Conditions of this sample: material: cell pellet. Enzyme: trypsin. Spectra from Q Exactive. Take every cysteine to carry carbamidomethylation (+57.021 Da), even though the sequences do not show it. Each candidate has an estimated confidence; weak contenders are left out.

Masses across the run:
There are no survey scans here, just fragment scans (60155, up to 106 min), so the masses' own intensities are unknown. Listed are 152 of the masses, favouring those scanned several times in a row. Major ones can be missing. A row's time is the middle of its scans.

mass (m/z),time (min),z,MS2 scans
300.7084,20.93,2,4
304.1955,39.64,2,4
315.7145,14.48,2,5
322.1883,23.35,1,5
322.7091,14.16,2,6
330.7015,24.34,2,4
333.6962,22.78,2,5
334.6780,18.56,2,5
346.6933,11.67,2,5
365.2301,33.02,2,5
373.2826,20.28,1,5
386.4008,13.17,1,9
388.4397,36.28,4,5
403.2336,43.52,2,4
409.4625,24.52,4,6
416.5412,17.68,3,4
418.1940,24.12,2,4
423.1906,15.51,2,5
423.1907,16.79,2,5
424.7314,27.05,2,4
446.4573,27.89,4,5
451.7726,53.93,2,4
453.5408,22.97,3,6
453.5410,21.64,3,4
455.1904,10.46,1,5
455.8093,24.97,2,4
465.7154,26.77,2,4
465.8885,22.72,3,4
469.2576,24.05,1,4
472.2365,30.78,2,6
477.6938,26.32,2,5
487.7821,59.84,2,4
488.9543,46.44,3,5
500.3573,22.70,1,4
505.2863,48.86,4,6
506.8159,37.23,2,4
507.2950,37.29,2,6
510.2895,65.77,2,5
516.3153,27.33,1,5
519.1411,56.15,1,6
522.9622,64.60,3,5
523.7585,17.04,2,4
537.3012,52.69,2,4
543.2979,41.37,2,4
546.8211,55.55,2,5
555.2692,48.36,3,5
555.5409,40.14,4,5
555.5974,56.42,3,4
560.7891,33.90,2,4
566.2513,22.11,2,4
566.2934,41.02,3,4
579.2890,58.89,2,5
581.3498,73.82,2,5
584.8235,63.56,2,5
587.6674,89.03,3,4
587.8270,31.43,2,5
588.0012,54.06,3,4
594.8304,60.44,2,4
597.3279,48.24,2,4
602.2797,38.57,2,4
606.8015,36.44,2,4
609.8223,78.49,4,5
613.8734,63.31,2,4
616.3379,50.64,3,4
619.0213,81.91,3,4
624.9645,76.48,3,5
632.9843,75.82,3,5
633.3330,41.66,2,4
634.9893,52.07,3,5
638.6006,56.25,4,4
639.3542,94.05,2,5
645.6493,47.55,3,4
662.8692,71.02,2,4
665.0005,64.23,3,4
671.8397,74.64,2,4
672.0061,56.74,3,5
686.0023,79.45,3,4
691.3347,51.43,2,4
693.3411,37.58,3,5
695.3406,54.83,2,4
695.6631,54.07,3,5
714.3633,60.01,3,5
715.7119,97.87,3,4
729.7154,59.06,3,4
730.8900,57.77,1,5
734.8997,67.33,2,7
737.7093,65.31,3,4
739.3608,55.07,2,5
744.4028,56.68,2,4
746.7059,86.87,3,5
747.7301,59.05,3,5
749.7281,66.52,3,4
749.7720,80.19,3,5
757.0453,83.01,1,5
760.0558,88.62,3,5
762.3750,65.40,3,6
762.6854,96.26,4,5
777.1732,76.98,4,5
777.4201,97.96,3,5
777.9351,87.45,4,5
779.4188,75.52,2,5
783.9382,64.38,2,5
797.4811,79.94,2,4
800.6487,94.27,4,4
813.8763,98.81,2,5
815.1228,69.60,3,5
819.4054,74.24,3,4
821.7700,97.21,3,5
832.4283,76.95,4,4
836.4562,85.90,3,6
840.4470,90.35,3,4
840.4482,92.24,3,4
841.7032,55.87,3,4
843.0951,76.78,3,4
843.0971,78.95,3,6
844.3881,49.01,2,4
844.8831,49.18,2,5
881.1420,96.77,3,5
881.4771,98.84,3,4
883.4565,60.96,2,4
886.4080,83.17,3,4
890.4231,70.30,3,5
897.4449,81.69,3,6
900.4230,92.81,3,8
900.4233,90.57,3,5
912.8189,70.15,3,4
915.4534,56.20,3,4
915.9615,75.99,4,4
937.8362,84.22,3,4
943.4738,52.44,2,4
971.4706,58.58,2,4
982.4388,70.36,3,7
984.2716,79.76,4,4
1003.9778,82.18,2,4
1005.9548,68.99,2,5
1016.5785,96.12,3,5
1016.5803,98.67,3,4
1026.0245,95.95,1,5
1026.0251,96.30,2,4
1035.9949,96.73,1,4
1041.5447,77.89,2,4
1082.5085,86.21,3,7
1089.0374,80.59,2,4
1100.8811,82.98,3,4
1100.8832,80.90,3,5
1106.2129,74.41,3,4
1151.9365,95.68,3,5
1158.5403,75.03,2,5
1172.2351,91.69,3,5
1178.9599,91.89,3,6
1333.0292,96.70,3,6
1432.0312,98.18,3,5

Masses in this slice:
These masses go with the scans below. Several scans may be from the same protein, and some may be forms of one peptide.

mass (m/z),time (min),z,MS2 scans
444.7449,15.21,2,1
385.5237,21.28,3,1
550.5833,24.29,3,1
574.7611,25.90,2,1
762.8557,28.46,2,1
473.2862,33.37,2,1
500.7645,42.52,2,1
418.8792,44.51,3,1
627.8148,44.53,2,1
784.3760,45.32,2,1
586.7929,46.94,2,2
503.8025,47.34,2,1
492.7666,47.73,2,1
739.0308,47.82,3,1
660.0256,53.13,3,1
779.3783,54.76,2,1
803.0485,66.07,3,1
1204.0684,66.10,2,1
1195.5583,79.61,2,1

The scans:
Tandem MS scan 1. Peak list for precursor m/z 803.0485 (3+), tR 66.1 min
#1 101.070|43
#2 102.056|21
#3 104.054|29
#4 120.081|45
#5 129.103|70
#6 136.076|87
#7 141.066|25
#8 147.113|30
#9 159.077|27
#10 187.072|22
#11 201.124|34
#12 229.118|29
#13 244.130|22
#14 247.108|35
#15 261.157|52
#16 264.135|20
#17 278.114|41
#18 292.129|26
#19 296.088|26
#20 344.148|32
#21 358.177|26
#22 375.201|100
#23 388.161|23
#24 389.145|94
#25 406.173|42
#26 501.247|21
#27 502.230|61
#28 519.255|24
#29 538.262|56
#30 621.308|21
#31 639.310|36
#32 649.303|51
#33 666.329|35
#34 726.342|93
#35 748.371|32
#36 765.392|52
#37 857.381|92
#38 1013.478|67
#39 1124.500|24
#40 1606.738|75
Ions assigned:
101.070 → a1
102.056 → E immonium
104.054 → M immonium
120.081 → F immonium
129.103 → y1-H2O
136.076 → Y immonium
141.066 → internal SA-H2O
147.113 → y1
159.077 → internal SA
201.124 → internal VE-CO
229.118 → internal VE
244.130 → y2-NH3
261.157 → y2
264.135 → a2
278.114 → internal YN
292.129 → b2
344.148 → internal VED
358.177 → y3-NH3
375.201 → y3
388.161 → b3-H2O
389.145 → b3-NH3
406.173 → b3
501.247 → b4-H2O
502.230 → b4-NH3
519.255 → b4
538.262 → y4
621.308 → y5-H2O
639.310 → y5
649.303 → b5-NH3
666.329 → b5
726.342 → y6
748.371 → b6-NH3
765.392 → b6
857.381 → y7
1013.478 → y9
1124.500 → y10-NH3
Interpretation: QYNLFVVEDSAQGVMSTYNNK
Estimated confidence: very high, 99%
Protein: dTDP-4-amino-4,6-dideoxygalactose transaminase (rffA, A0AAE6ITN6, Treponema phagedenis)

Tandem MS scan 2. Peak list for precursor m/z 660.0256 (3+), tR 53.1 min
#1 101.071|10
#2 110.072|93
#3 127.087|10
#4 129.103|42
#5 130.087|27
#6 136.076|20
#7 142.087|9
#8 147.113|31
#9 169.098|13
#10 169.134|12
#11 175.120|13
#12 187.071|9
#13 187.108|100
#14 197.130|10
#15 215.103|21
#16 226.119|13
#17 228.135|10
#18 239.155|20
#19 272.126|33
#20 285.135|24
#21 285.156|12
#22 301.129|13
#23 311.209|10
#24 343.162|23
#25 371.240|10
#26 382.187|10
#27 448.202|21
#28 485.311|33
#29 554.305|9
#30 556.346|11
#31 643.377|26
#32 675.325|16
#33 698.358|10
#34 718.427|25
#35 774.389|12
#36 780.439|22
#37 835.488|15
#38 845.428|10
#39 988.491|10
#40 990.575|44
Ions assigned:
110.072 → H immonium
129.103 → y1-H2O
130.087 → y1-NH3
136.076 → Y immonium
147.113 → y1
169.098 → internal AP
169.134 → internal VP-CO
187.108 → a2
197.130 → internal VP
215.103 → b2
226.119 → internal PAG
228.135 → internal VGA
272.126 → b3
285.135 → internal FH
301.129 → internal HY
343.162 → b4
448.202 → internal FHY
485.311 → y5
556.346 → y6
643.377 → y7
780.439 → y8
988.491 → b9
990.575 → y10
Interpretation: DVGAVFHYVPLHSAPAGIK
Estimated confidence: very high, 99%
Protein: dTDP-4-amino-4,6-dideoxygalactose transaminase (rffA, A0AAE6ITN6, Treponema phagedenis)

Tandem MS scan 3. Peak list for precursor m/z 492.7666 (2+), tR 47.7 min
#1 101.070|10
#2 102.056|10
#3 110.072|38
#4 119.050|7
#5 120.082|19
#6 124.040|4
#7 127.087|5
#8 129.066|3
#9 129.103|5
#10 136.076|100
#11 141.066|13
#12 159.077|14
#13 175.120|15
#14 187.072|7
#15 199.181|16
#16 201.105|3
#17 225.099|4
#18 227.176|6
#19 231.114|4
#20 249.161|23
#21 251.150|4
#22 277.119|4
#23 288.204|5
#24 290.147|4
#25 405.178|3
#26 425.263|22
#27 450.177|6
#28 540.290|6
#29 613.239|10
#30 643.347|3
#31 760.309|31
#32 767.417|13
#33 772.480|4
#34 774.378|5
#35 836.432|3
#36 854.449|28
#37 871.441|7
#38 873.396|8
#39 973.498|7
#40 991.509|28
Ions assigned:
129.103 → y1-H2O
136.076 → Y immonium
643.347 → y5
774.378 → y6
871.441 → y7
Interpretation: LPMYYGLK
Estimated confidence: high, 90%
Protein: dTDP-4-amino-4,6-dideoxygalactose transaminase (rffA, A0AAE6ITN6, Treponema phagedenis)
Apparently also in the isolation window: YLGEQFEIHSGGIDHIR [z=4] - y1 175.120, y2 288.204, y3 425.263, y4 540.290, y7 767.417, y8 854.449, y9 991.509

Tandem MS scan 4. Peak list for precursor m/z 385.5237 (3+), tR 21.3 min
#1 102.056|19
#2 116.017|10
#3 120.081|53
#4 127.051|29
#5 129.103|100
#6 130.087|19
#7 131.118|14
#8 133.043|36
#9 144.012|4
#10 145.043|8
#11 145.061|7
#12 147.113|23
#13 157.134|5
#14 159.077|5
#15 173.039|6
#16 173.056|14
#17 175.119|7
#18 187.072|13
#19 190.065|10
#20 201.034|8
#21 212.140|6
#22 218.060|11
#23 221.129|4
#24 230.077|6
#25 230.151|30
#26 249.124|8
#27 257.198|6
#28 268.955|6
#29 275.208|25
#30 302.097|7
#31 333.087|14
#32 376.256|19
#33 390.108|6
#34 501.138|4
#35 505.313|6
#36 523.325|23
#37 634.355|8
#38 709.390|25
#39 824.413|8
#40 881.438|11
Ions assigned:
102.056 → E immonium
120.081 → F immonium
129.103 → y1-H2O
130.087 → y1-NH3
133.043 → C(cam) immonium
147.113 → y1
230.077 → internal GDG
257.198 → y2-H2O
275.208 → y2
302.097 → internal DGE
333.087 → internal CGD
376.256 → y3
390.108 → internal CGDG
505.313 → y4-H2O
523.325 → y4
634.355 → y5-H2O
709.390 → y6
824.413 → y7
881.438 → y8
Interpretation: ICGDGEFTKK
Estimated confidence: very high, 99%
Protein: dTDP-4-amino-4,6-dideoxygalactose transaminase (rffA, A0AAE6ITN6, Treponema phagedenis)

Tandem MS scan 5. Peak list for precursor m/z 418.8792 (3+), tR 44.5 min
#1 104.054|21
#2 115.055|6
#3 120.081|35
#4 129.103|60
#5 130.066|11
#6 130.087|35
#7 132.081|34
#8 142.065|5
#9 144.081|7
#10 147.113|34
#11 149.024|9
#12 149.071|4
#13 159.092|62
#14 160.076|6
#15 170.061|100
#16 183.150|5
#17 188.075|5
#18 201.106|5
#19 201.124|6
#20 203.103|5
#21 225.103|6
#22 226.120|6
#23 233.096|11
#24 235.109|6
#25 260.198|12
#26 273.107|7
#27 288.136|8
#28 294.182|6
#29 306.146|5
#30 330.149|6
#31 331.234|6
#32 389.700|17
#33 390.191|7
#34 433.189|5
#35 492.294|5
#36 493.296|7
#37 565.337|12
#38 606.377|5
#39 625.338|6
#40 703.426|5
Ions assigned:
104.054 → M immonium
120.081 → F immonium
129.103 → y1-H2O
130.087 → y1-NH3
147.113 → y1
159.092 → W immonium
201.124 → y4-NH3²⁺
260.198 → y2
288.136 → internal FSA-H2O
306.146 → internal FSA
331.234 → y3
565.337 → y5
Interpretation: WMEDKFSALK
Estimated confidence: high, 90%
Protein: dTDP-4-amino-4,6-dideoxygalactose transaminase (rffA, A0AAE6ITN6, Treponema phagedenis)

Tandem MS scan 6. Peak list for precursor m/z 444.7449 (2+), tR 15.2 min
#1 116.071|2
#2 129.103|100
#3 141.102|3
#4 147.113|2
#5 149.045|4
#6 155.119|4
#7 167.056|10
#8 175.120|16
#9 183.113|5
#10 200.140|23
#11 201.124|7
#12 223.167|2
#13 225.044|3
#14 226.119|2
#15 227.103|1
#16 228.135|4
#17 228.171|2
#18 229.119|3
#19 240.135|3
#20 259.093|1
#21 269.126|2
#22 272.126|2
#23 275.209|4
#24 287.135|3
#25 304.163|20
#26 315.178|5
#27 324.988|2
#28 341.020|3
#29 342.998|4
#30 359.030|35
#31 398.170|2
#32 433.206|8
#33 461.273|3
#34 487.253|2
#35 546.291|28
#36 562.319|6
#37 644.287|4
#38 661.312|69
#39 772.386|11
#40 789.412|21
Ions assigned:
175.120 → y1
201.124 → internal DI-CO
228.171 → b2
229.119 → internal DI
259.093 → internal EE
287.135 → y2-NH3
304.163 → y2
433.206 → y3
546.291 → y4
644.287 → y5-NH3
661.312 → y5
772.386 → y6-NH3
789.412 → y6
Interpretation: VKDIEER
Estimated confidence: very high, 99%
Protein: dTDP-4-amino-4,6-dideoxygalactose transaminase (rffA, A0AAE6ITN6, Treponema phagedenis)

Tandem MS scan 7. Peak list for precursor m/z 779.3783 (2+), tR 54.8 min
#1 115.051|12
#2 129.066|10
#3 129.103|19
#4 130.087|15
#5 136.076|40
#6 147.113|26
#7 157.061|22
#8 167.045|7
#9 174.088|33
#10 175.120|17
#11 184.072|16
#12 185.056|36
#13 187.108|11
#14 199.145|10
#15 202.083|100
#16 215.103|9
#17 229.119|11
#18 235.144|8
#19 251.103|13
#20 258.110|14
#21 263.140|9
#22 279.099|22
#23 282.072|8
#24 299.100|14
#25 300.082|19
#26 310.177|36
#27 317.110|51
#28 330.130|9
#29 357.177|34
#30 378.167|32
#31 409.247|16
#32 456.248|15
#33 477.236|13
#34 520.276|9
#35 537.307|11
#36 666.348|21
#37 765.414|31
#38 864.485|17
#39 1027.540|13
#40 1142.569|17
Ions assigned:
129.103 → y1-H2O
130.087 → y1-NH3
136.076 → Y immonium
147.113 → y1
174.088 → a2
184.072 → b2-H2O
185.056 → b2-NH3
187.108 → internal DV-CO
199.145 → internal VV
202.083 → b2
215.103 → internal DV
229.119 → internal VE
235.144 → internal YV-CO
251.103 → internal DY-CO
258.110 → internal EQ
263.140 → internal YV
279.099 → internal DY
299.100 → b3-H2O
300.082 → b3-NH3
310.177 → y2
317.110 → b3
330.130 → internal DVD
357.177 → internal VEQ
378.167 → internal VDY
409.247 → y3
456.248 → internal VVEQ
477.236 → internal VDYV
520.276 → y4-NH3
537.307 → y4
666.348 → y5
765.414 → y6
864.485 → y7
1027.540 → y8
1142.569 → y9
Interpretation: NSDVDYVVEQVYK
Estimated confidence: very high, 99%
Protein: dTDP-4-amino-4,6-dideoxygalactose transaminase (rffA, A0AAE6ITN6, Treponema phagedenis)

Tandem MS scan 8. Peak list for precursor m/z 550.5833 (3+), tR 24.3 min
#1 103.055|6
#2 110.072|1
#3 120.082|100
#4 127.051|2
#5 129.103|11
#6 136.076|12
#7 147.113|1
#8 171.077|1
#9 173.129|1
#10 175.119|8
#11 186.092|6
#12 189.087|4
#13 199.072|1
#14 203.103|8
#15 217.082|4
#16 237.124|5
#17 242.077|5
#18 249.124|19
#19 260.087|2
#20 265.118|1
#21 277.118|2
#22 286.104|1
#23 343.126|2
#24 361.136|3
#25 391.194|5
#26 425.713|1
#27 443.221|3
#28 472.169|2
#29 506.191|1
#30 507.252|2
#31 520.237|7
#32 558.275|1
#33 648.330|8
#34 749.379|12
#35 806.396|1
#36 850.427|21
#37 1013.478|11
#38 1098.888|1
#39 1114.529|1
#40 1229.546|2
Ions assigned:
120.082 → F immonium
136.076 → Y immonium
175.119 → y1
189.087 → internal DT-CO
199.072 → internal DT-H2O
203.103 → internal TT
217.082 → internal DT
237.124 → internal TY-CO
242.077 → internal GSD-H2O
249.124 → a2
260.087 → internal GSD
265.118 → internal TY
277.118 → b2
361.136 → internal GSDT
391.194 → y3
425.713 → y7²⁺
507.252 → y8²⁺
520.237 → y4
648.330 → y5
749.379 → y6
850.427 → y7
1114.529 → y9
Interpretation: FEGSDTYTTKESER
Estimated confidence: very high, 99%
Protein: dTDP-4-amino-4,6-dideoxygalactose transaminase (rffA, A0AAE6ITN6, Treponema phagedenis)

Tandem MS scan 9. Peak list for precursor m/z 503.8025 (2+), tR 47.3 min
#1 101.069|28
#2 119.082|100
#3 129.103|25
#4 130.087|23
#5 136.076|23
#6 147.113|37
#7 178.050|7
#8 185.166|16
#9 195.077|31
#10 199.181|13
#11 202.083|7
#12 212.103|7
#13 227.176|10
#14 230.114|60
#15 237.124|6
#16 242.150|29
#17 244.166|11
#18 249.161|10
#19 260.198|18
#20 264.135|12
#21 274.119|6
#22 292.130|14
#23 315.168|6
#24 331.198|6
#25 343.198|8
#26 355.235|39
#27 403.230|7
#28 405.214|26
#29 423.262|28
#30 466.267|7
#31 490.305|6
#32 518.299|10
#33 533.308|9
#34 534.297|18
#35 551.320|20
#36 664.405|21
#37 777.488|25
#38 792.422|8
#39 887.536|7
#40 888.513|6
Ions assigned:
129.103 → y1-H2O
130.087 → y1-NH3
136.076 → Y immonium
147.113 → y1
212.103 → b2-H2O
230.114 → b2
260.198 → y2
343.198 → b3
355.235 → internal QLI
405.214 → internal IQY
423.262 → y3
518.299 → internal LIQY
533.308 → y4-H2O
534.297 → y4-NH3
551.320 → y4
664.405 → y5
777.488 → y6
Interpretation: TQLIQYLK
Estimated confidence: very high, 99%
Protein: dTDP-4-amino-4,6-dideoxygalactose transaminase (rffA, A0AAE6ITN6, Treponema phagedenis)

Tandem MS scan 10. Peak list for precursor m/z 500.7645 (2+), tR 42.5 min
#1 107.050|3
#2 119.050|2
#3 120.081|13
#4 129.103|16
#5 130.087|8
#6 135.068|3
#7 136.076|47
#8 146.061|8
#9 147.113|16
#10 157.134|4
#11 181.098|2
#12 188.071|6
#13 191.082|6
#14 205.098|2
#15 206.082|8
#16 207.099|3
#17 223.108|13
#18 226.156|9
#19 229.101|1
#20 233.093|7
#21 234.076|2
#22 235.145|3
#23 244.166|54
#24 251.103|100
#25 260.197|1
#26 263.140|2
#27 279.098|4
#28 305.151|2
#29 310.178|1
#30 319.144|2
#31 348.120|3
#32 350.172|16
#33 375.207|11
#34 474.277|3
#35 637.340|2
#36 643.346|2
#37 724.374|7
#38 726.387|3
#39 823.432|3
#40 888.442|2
Ions assigned:
129.103 → y1-H2O
130.087 → y1-NH3
136.076 → Y immonium
147.113 → y1
260.197 → y2
643.346 → y5
726.387 → y6-CH4SO
823.432 → y7-CH4SO
Interpretation: LPM[+15.9949]YYGLK
Estimated confidence: high, 90%
Protein: dTDP-4-amino-4,6-dideoxygalactose transaminase (rffA, A0AAE6ITN6, Treponema phagedenis)
Apparently also in the isolation window: DYSYVMPK [z=2] - y2 244.166, b2 279.098, y3 375.207, y4 474.277, y5 637.340, y6 724.374

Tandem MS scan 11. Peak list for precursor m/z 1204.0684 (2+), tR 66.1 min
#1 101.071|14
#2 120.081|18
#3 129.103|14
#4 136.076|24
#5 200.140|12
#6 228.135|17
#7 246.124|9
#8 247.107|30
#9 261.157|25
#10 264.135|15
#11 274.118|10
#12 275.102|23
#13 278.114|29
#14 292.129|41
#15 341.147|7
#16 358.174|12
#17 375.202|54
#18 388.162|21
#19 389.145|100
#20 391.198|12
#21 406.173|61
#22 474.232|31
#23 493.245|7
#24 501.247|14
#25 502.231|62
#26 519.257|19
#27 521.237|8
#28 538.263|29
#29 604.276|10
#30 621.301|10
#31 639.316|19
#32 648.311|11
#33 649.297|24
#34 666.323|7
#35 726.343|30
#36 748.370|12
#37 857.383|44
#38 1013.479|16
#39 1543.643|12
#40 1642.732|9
The same neutral mass as scan 1, at another charge and at about the same time. The peaks in common include scan 1's b5, y2, y3, y4, y5, y6, y7 and y9.
Ions assigned:
101.071 → a1
120.081 → F immonium
129.103 → y1-H2O
136.076 → Y immonium
200.140 → internal NL-CO
228.135 → internal NL
261.157 → y2
264.135 → a2
274.118 → b2-H2O
275.102 → b2-NH3
278.114 → internal YN
292.129 → b2
358.174 → y3-NH3
375.202 → y3
388.162 → b3-H2O
389.145 → b3-NH3
391.198 → internal YNL
406.173 → b3
501.247 → b4-H2O
502.231 → b4-NH3
519.257 → b4
521.237 → y4-NH3
538.263 → y4
621.301 → y5-H2O
639.316 → y5
648.311 → b5-H2O
649.297 → b5-NH3
666.323 → b5
726.343 → y6
748.370 → b6-NH3
857.383 → y7
1013.479 → y9
1642.732 → y15
Interpretation: QYNLFVVEDSAQGVMSTYNNK
Estimated confidence: very high, 99%
Protein: dTDP-4-amino-4,6-dideoxygalactose transaminase (rffA, A0AAE6ITN6, Treponema phagedenis)

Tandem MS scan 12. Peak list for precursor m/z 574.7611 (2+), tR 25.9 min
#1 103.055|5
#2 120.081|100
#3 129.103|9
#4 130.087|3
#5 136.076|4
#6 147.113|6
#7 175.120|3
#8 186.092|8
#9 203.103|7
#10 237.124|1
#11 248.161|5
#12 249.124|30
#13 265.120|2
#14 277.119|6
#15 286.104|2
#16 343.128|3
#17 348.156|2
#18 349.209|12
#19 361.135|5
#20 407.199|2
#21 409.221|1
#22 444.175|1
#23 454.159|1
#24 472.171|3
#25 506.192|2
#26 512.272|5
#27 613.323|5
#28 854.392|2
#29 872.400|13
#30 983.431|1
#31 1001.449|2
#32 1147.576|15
Against scan 8, the neutral mass is about 501.22 Da lighter. The peaks in common include scan 8's b2. Moved by the same mass: that scan's y5 to 147.113 (y1 here), y6 to 248.161 (y2 here), y7 to 349.209 (y3 here), y9 to 613.323 (y5 here).
Ions assigned:
120.081 → F immonium
129.103 → y1-H2O
130.087 → y1-NH3
136.076 → Y immonium
147.113 → y1
203.103 → internal TT
237.124 → internal TY-CO
248.161 → y2
249.124 → a2
265.120 → internal TY
277.119 → b2
349.209 → y3
361.135 → internal GSDT
512.272 → y4
613.323 → y5
854.392 → y8-H2O
872.400 → y8
983.431 → y9-H2O
1001.449 → y9
Interpretation: FEGSDTYTTK
Estimated confidence: very high, 99%
Protein: dTDP-4-amino-4,6-dideoxygalactose transaminase (rffA, A0AAE6ITN6, Treponema phagedenis)

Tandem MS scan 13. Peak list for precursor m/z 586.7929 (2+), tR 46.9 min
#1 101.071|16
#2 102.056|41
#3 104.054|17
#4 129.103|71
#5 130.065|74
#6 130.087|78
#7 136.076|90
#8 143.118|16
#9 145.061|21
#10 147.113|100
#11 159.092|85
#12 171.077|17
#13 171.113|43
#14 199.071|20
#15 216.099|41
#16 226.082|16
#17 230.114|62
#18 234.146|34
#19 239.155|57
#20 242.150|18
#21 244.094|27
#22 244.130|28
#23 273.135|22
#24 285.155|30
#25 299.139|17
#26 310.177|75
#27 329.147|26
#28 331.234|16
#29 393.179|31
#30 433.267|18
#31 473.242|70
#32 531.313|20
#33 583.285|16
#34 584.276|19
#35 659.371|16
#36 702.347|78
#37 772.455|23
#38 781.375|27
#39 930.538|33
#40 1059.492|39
Ions assigned:
101.071 → Q immonium
129.103 → y1-H2O
130.087 → y1-NH3
136.076 → Y immonium
143.118 → a2
147.113 → y1
159.092 → W immonium
171.113 → b2
230.114 → internal TQ
285.155 → b3
310.177 → y2
393.179 → internal TQY
473.242 → y3
583.285 → y4-H2O
584.276 → y4-NH3
702.347 → y5
1059.492 → y8
Interpretation: LGNWTQYYK
Estimated confidence: very high, 99%
Protein: dTDP-4-amino-4,6-dideoxygalactose transaminase (rffA, A0AAE6ITN6, Treponema phagedenis)
Apparently also in the isolation window: SGVSALQEALAK [z=2] - b2 145.061, b3 244.130, y3 331.234, y5 531.313, y6 659.371, y7 772.455

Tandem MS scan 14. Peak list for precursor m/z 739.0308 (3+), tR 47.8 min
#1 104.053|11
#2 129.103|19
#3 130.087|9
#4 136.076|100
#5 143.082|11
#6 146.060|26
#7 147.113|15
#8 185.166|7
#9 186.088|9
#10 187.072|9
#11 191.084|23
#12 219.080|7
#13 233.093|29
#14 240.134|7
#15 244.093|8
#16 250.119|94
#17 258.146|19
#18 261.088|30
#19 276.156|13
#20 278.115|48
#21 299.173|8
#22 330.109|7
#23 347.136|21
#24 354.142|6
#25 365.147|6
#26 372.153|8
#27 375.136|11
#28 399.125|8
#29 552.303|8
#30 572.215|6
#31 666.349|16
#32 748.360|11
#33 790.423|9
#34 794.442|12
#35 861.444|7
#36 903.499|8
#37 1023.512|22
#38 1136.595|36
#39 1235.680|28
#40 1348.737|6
Ions assigned:
104.053 → M immonium
129.103 → y1-H2O
130.087 → y1-NH3
136.076 → Y immonium
147.113 → y1
186.088 → internal GGA
187.072 → internal GE
191.084 → internal SM-CO
219.080 → internal SM
244.093 → internal GEG
250.119 → a2
258.146 → y2-H2O
261.088 → b2-NH3
276.156 → y2
278.115 → b2
299.173 → internal GGAI
347.136 → b3-H2O
365.147 → b3
375.136 → internal MGEG
552.303 → y4
666.349 → y5
794.442 → y6
1023.512 → y8
1136.595 → y9
1348.737 → y11
Interpretation: NYSMGEGGAIVINDKNYIEK
Estimated confidence: very high, 99%
Protein: dTDP-4-amino-4,6-dideoxygalactose transaminase (rffA, A0AAE6ITN6, Treponema phagedenis)

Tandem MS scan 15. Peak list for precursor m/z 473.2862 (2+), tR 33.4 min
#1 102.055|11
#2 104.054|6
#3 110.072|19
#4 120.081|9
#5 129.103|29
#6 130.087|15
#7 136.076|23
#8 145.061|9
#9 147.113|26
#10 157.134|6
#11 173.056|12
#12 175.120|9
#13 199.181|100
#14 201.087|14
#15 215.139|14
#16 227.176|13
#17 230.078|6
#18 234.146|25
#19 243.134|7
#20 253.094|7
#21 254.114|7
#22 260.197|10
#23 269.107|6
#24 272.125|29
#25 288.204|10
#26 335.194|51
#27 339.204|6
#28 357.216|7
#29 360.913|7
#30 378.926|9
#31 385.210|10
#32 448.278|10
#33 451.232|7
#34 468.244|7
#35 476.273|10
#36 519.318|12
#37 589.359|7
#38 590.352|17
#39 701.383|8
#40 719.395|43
Ions assigned:
102.055 → E immonium
129.103 → y1-H2O
130.087 → y1-NH3
147.113 → y1
199.181 → a2
201.087 → internal EA
215.139 → internal IT
227.176 → b2
234.146 → y2
243.134 → internal IE
254.114 → internal EAA-H2O
272.125 → internal EAA
335.194 → y3
357.216 → internal AAIT
385.210 → internal IEAA
448.278 → y4
519.318 → y5
590.352 → y6
701.383 → y7-H2O
719.395 → y7
Interpretation: LIEAAITSK
Estimated confidence: very high, 99%
Protein: dTDP-4-amino-4,6-dideoxygalactose transaminase (rffA, A0AAE6ITN6, Treponema phagedenis)

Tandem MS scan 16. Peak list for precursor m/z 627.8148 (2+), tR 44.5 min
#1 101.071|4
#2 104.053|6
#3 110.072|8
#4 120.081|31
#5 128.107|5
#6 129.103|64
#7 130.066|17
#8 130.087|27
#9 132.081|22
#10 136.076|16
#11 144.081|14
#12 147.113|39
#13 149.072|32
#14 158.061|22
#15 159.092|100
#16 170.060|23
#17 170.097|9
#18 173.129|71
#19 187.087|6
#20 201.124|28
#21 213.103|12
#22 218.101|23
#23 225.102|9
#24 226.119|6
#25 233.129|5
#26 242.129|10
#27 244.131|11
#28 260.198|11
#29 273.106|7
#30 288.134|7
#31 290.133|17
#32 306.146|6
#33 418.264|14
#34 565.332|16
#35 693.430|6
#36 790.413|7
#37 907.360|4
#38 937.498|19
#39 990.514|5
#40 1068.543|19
The same neutral mass as scan 5, at another charge and at about the same time. Recurring here: scan 5's y1, y2 and y5.
Ions assigned:
104.053 → M immonium
120.081 → F immonium
129.103 → y1-H2O
130.087 → y1-NH3
147.113 → y1
159.092 → W immonium
244.131 → internal DK
260.198 → y2
288.134 → internal FSA-H2O
290.133 → a2
306.146 → internal FSA
418.264 → y4
565.332 → y5
693.430 → y6
907.360 → b7-NH3
937.498 → y8
1068.543 → y9
Interpretation: WMEDKFSALK
Estimated confidence: very high, 99%
Protein: dTDP-4-amino-4,6-dideoxygalactose transaminase (rffA, A0AAE6ITN6, Treponema phagedenis)

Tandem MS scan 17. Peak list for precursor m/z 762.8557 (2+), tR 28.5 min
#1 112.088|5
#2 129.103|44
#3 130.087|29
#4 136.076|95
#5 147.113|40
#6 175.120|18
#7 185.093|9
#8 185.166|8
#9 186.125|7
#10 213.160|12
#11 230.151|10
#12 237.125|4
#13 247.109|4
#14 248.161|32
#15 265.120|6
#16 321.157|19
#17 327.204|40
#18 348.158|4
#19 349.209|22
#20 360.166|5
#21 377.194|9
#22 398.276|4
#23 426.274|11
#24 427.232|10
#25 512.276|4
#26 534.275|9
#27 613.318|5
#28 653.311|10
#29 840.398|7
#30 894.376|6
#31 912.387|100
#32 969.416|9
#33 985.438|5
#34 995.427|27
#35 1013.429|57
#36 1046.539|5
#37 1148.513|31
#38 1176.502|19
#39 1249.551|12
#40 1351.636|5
Relative to scan 12, this peptide measures about 376.19 Da heavier. Recurring here: that scan's y1, y2, y3, y4 and y5. Moved by the same mass: scan 12's b2 to 653.311 (b5 here).
Ions assigned:
112.088 → R-NH3 immonium
129.103 → y1-H2O
130.087 → y1-NH3
136.076 → Y immonium
147.113 → y1
230.151 → y2-H2O
237.125 → internal TY-CO
247.109 → internal TY-H2O
248.161 → y2
265.120 → internal TY
349.209 → y3
360.166 → b3-NH3
377.194 → b3
512.276 → y4
613.318 → y5
653.311 → b5
894.376 → b8-H2O
912.387 → b8
985.438 → a9
995.427 → b9-H2O
1013.429 → b9
1148.513 → y10
1176.502 → b10
Interpretation: YGRFEGSDTYTTK
Estimated confidence: very high, 99%
Protein: dTDP-4-amino-4,6-dideoxygalactose transaminase (rffA, A0AAE6ITN6, Treponema phagedenis)

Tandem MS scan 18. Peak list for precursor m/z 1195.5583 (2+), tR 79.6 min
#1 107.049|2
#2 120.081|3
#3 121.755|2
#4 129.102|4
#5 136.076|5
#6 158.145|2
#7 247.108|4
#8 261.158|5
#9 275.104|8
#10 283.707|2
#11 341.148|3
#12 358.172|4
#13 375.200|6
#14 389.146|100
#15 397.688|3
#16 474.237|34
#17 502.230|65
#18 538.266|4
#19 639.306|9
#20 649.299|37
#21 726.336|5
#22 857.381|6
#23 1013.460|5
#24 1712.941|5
Relative to scan 11, the neutral mass is about 17.02 Da lighter. Recurring here: scan 11's y2, y3, y4, y5, y6, y7 and y9. Shifted by that mass: that scan's b2 to 275.104, b3 to 389.146, b4 to 502.230, b5 to 649.299.
Ions assigned:
120.081 → F immonium
129.102 → y1-H2O
136.076 → Y immonium
247.108 → a2
261.158 → y2
275.104 → b2
358.172 → y3-NH3
375.200 → y3
389.146 → b3
474.237 → a4
502.230 → b4
538.266 → y4
639.306 → y5
649.299 → b5
726.336 → y6
857.381 → y7
1013.460 → y9
Interpretation: [-17.0265]-QYNLFVVEDSAQGVMSTYNNK
Estimated confidence: very high, 99%
Protein: dTDP-4-amino-4,6-dideoxygalactose transaminase (rffA, A0AAE6ITN6, Treponema phagedenis)

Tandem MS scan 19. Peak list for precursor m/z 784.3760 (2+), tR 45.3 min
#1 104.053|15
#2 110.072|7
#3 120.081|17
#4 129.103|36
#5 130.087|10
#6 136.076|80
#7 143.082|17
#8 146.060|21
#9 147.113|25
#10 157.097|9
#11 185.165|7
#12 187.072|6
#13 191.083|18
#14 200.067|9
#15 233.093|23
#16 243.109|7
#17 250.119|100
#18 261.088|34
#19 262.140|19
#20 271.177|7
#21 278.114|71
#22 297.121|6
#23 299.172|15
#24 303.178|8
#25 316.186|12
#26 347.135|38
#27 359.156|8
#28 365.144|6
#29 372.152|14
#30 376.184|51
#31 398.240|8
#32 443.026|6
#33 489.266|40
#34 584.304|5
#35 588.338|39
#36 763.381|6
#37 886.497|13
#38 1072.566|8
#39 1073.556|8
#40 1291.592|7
Against scan 14, this peptide measures about 647.33 Da lighter. Shared peaks include scan 14's b2, b3 and y1. Shifted by that mass: scan 14's y8 to 376.184 (y3 here), y9 to 489.266 (y4 here).
Ions assigned:
104.053 → M immonium
129.103 → y1-H2O
130.087 → y1-NH3
136.076 → Y immonium
147.113 → y1
187.072 → internal GE
250.119 → a2
261.088 → b2-NH3
262.140 → y2
278.114 → b2
299.172 → internal GGAI
347.135 → b3-H2O
359.156 → y3-NH3
365.144 → b3
376.184 → y3
489.266 → y4
588.338 → y5
886.497 → y9
1072.566 → y11
Interpretation: NYSMGEGGAIVINDK
Estimated confidence: very high, 99%
Protein: dTDP-4-amino-4,6-dideoxygalactose transaminase (rffA, A0AAE6ITN6, Treponema phagedenis)

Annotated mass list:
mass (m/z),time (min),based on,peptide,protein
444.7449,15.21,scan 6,VKDIEER,rffA
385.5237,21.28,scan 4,ICGDGEFTKK,rffA
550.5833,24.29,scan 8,FEGSDTYTTKESER,rffA
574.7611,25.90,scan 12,FEGSDTYTTK,rffA
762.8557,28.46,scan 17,YGRFEGSDTYTTK,rffA
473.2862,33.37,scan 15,LIEAAITSK,rffA
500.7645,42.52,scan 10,LPM[+15.9949]YYGLK,rffA
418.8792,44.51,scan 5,WMEDKFSALK,rffA
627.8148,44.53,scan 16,WMEDKFSALK,rffA
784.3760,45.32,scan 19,NYSMGEGGAIVINDK,rffA
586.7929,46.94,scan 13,LGNWTQYYK,rffA
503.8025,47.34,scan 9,TQLIQYLK,rffA
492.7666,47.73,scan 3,LPMYYGLK,rffA
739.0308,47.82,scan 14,NYSMGEGGAIVINDKNYIEK,rffA
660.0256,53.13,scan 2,DVGAVFHYVPLHSAPAGIK,rffA
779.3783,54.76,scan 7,NSDVDYVVEQVYK,rffA
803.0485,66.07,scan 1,QYNLFVVEDSAQGVMSTYNNK,rffA
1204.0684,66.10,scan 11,QYNLFVVEDSAQGVMSTYNNK,rffA
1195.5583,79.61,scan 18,[-17.0265]-QYNLFVVEDSAQGVMSTYNNK,rffA

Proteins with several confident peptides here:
- Scans 1, 2, 3, 4, 5, 6, 7, 8, 9, 10, 11, 12, 13, 14, 15, 16, 17, 18 and 19: 15 peptides of dTDP-4-amino-4,6-dideoxygalactose transaminase (rffA, A0AAE6ITN6, Treponema phagedenis). These scans cover residues 26-35, 39-48, 111-119, 144-164, 182-201, 257-265, 296-310, 313-348 and 352-372 of its 378 residues.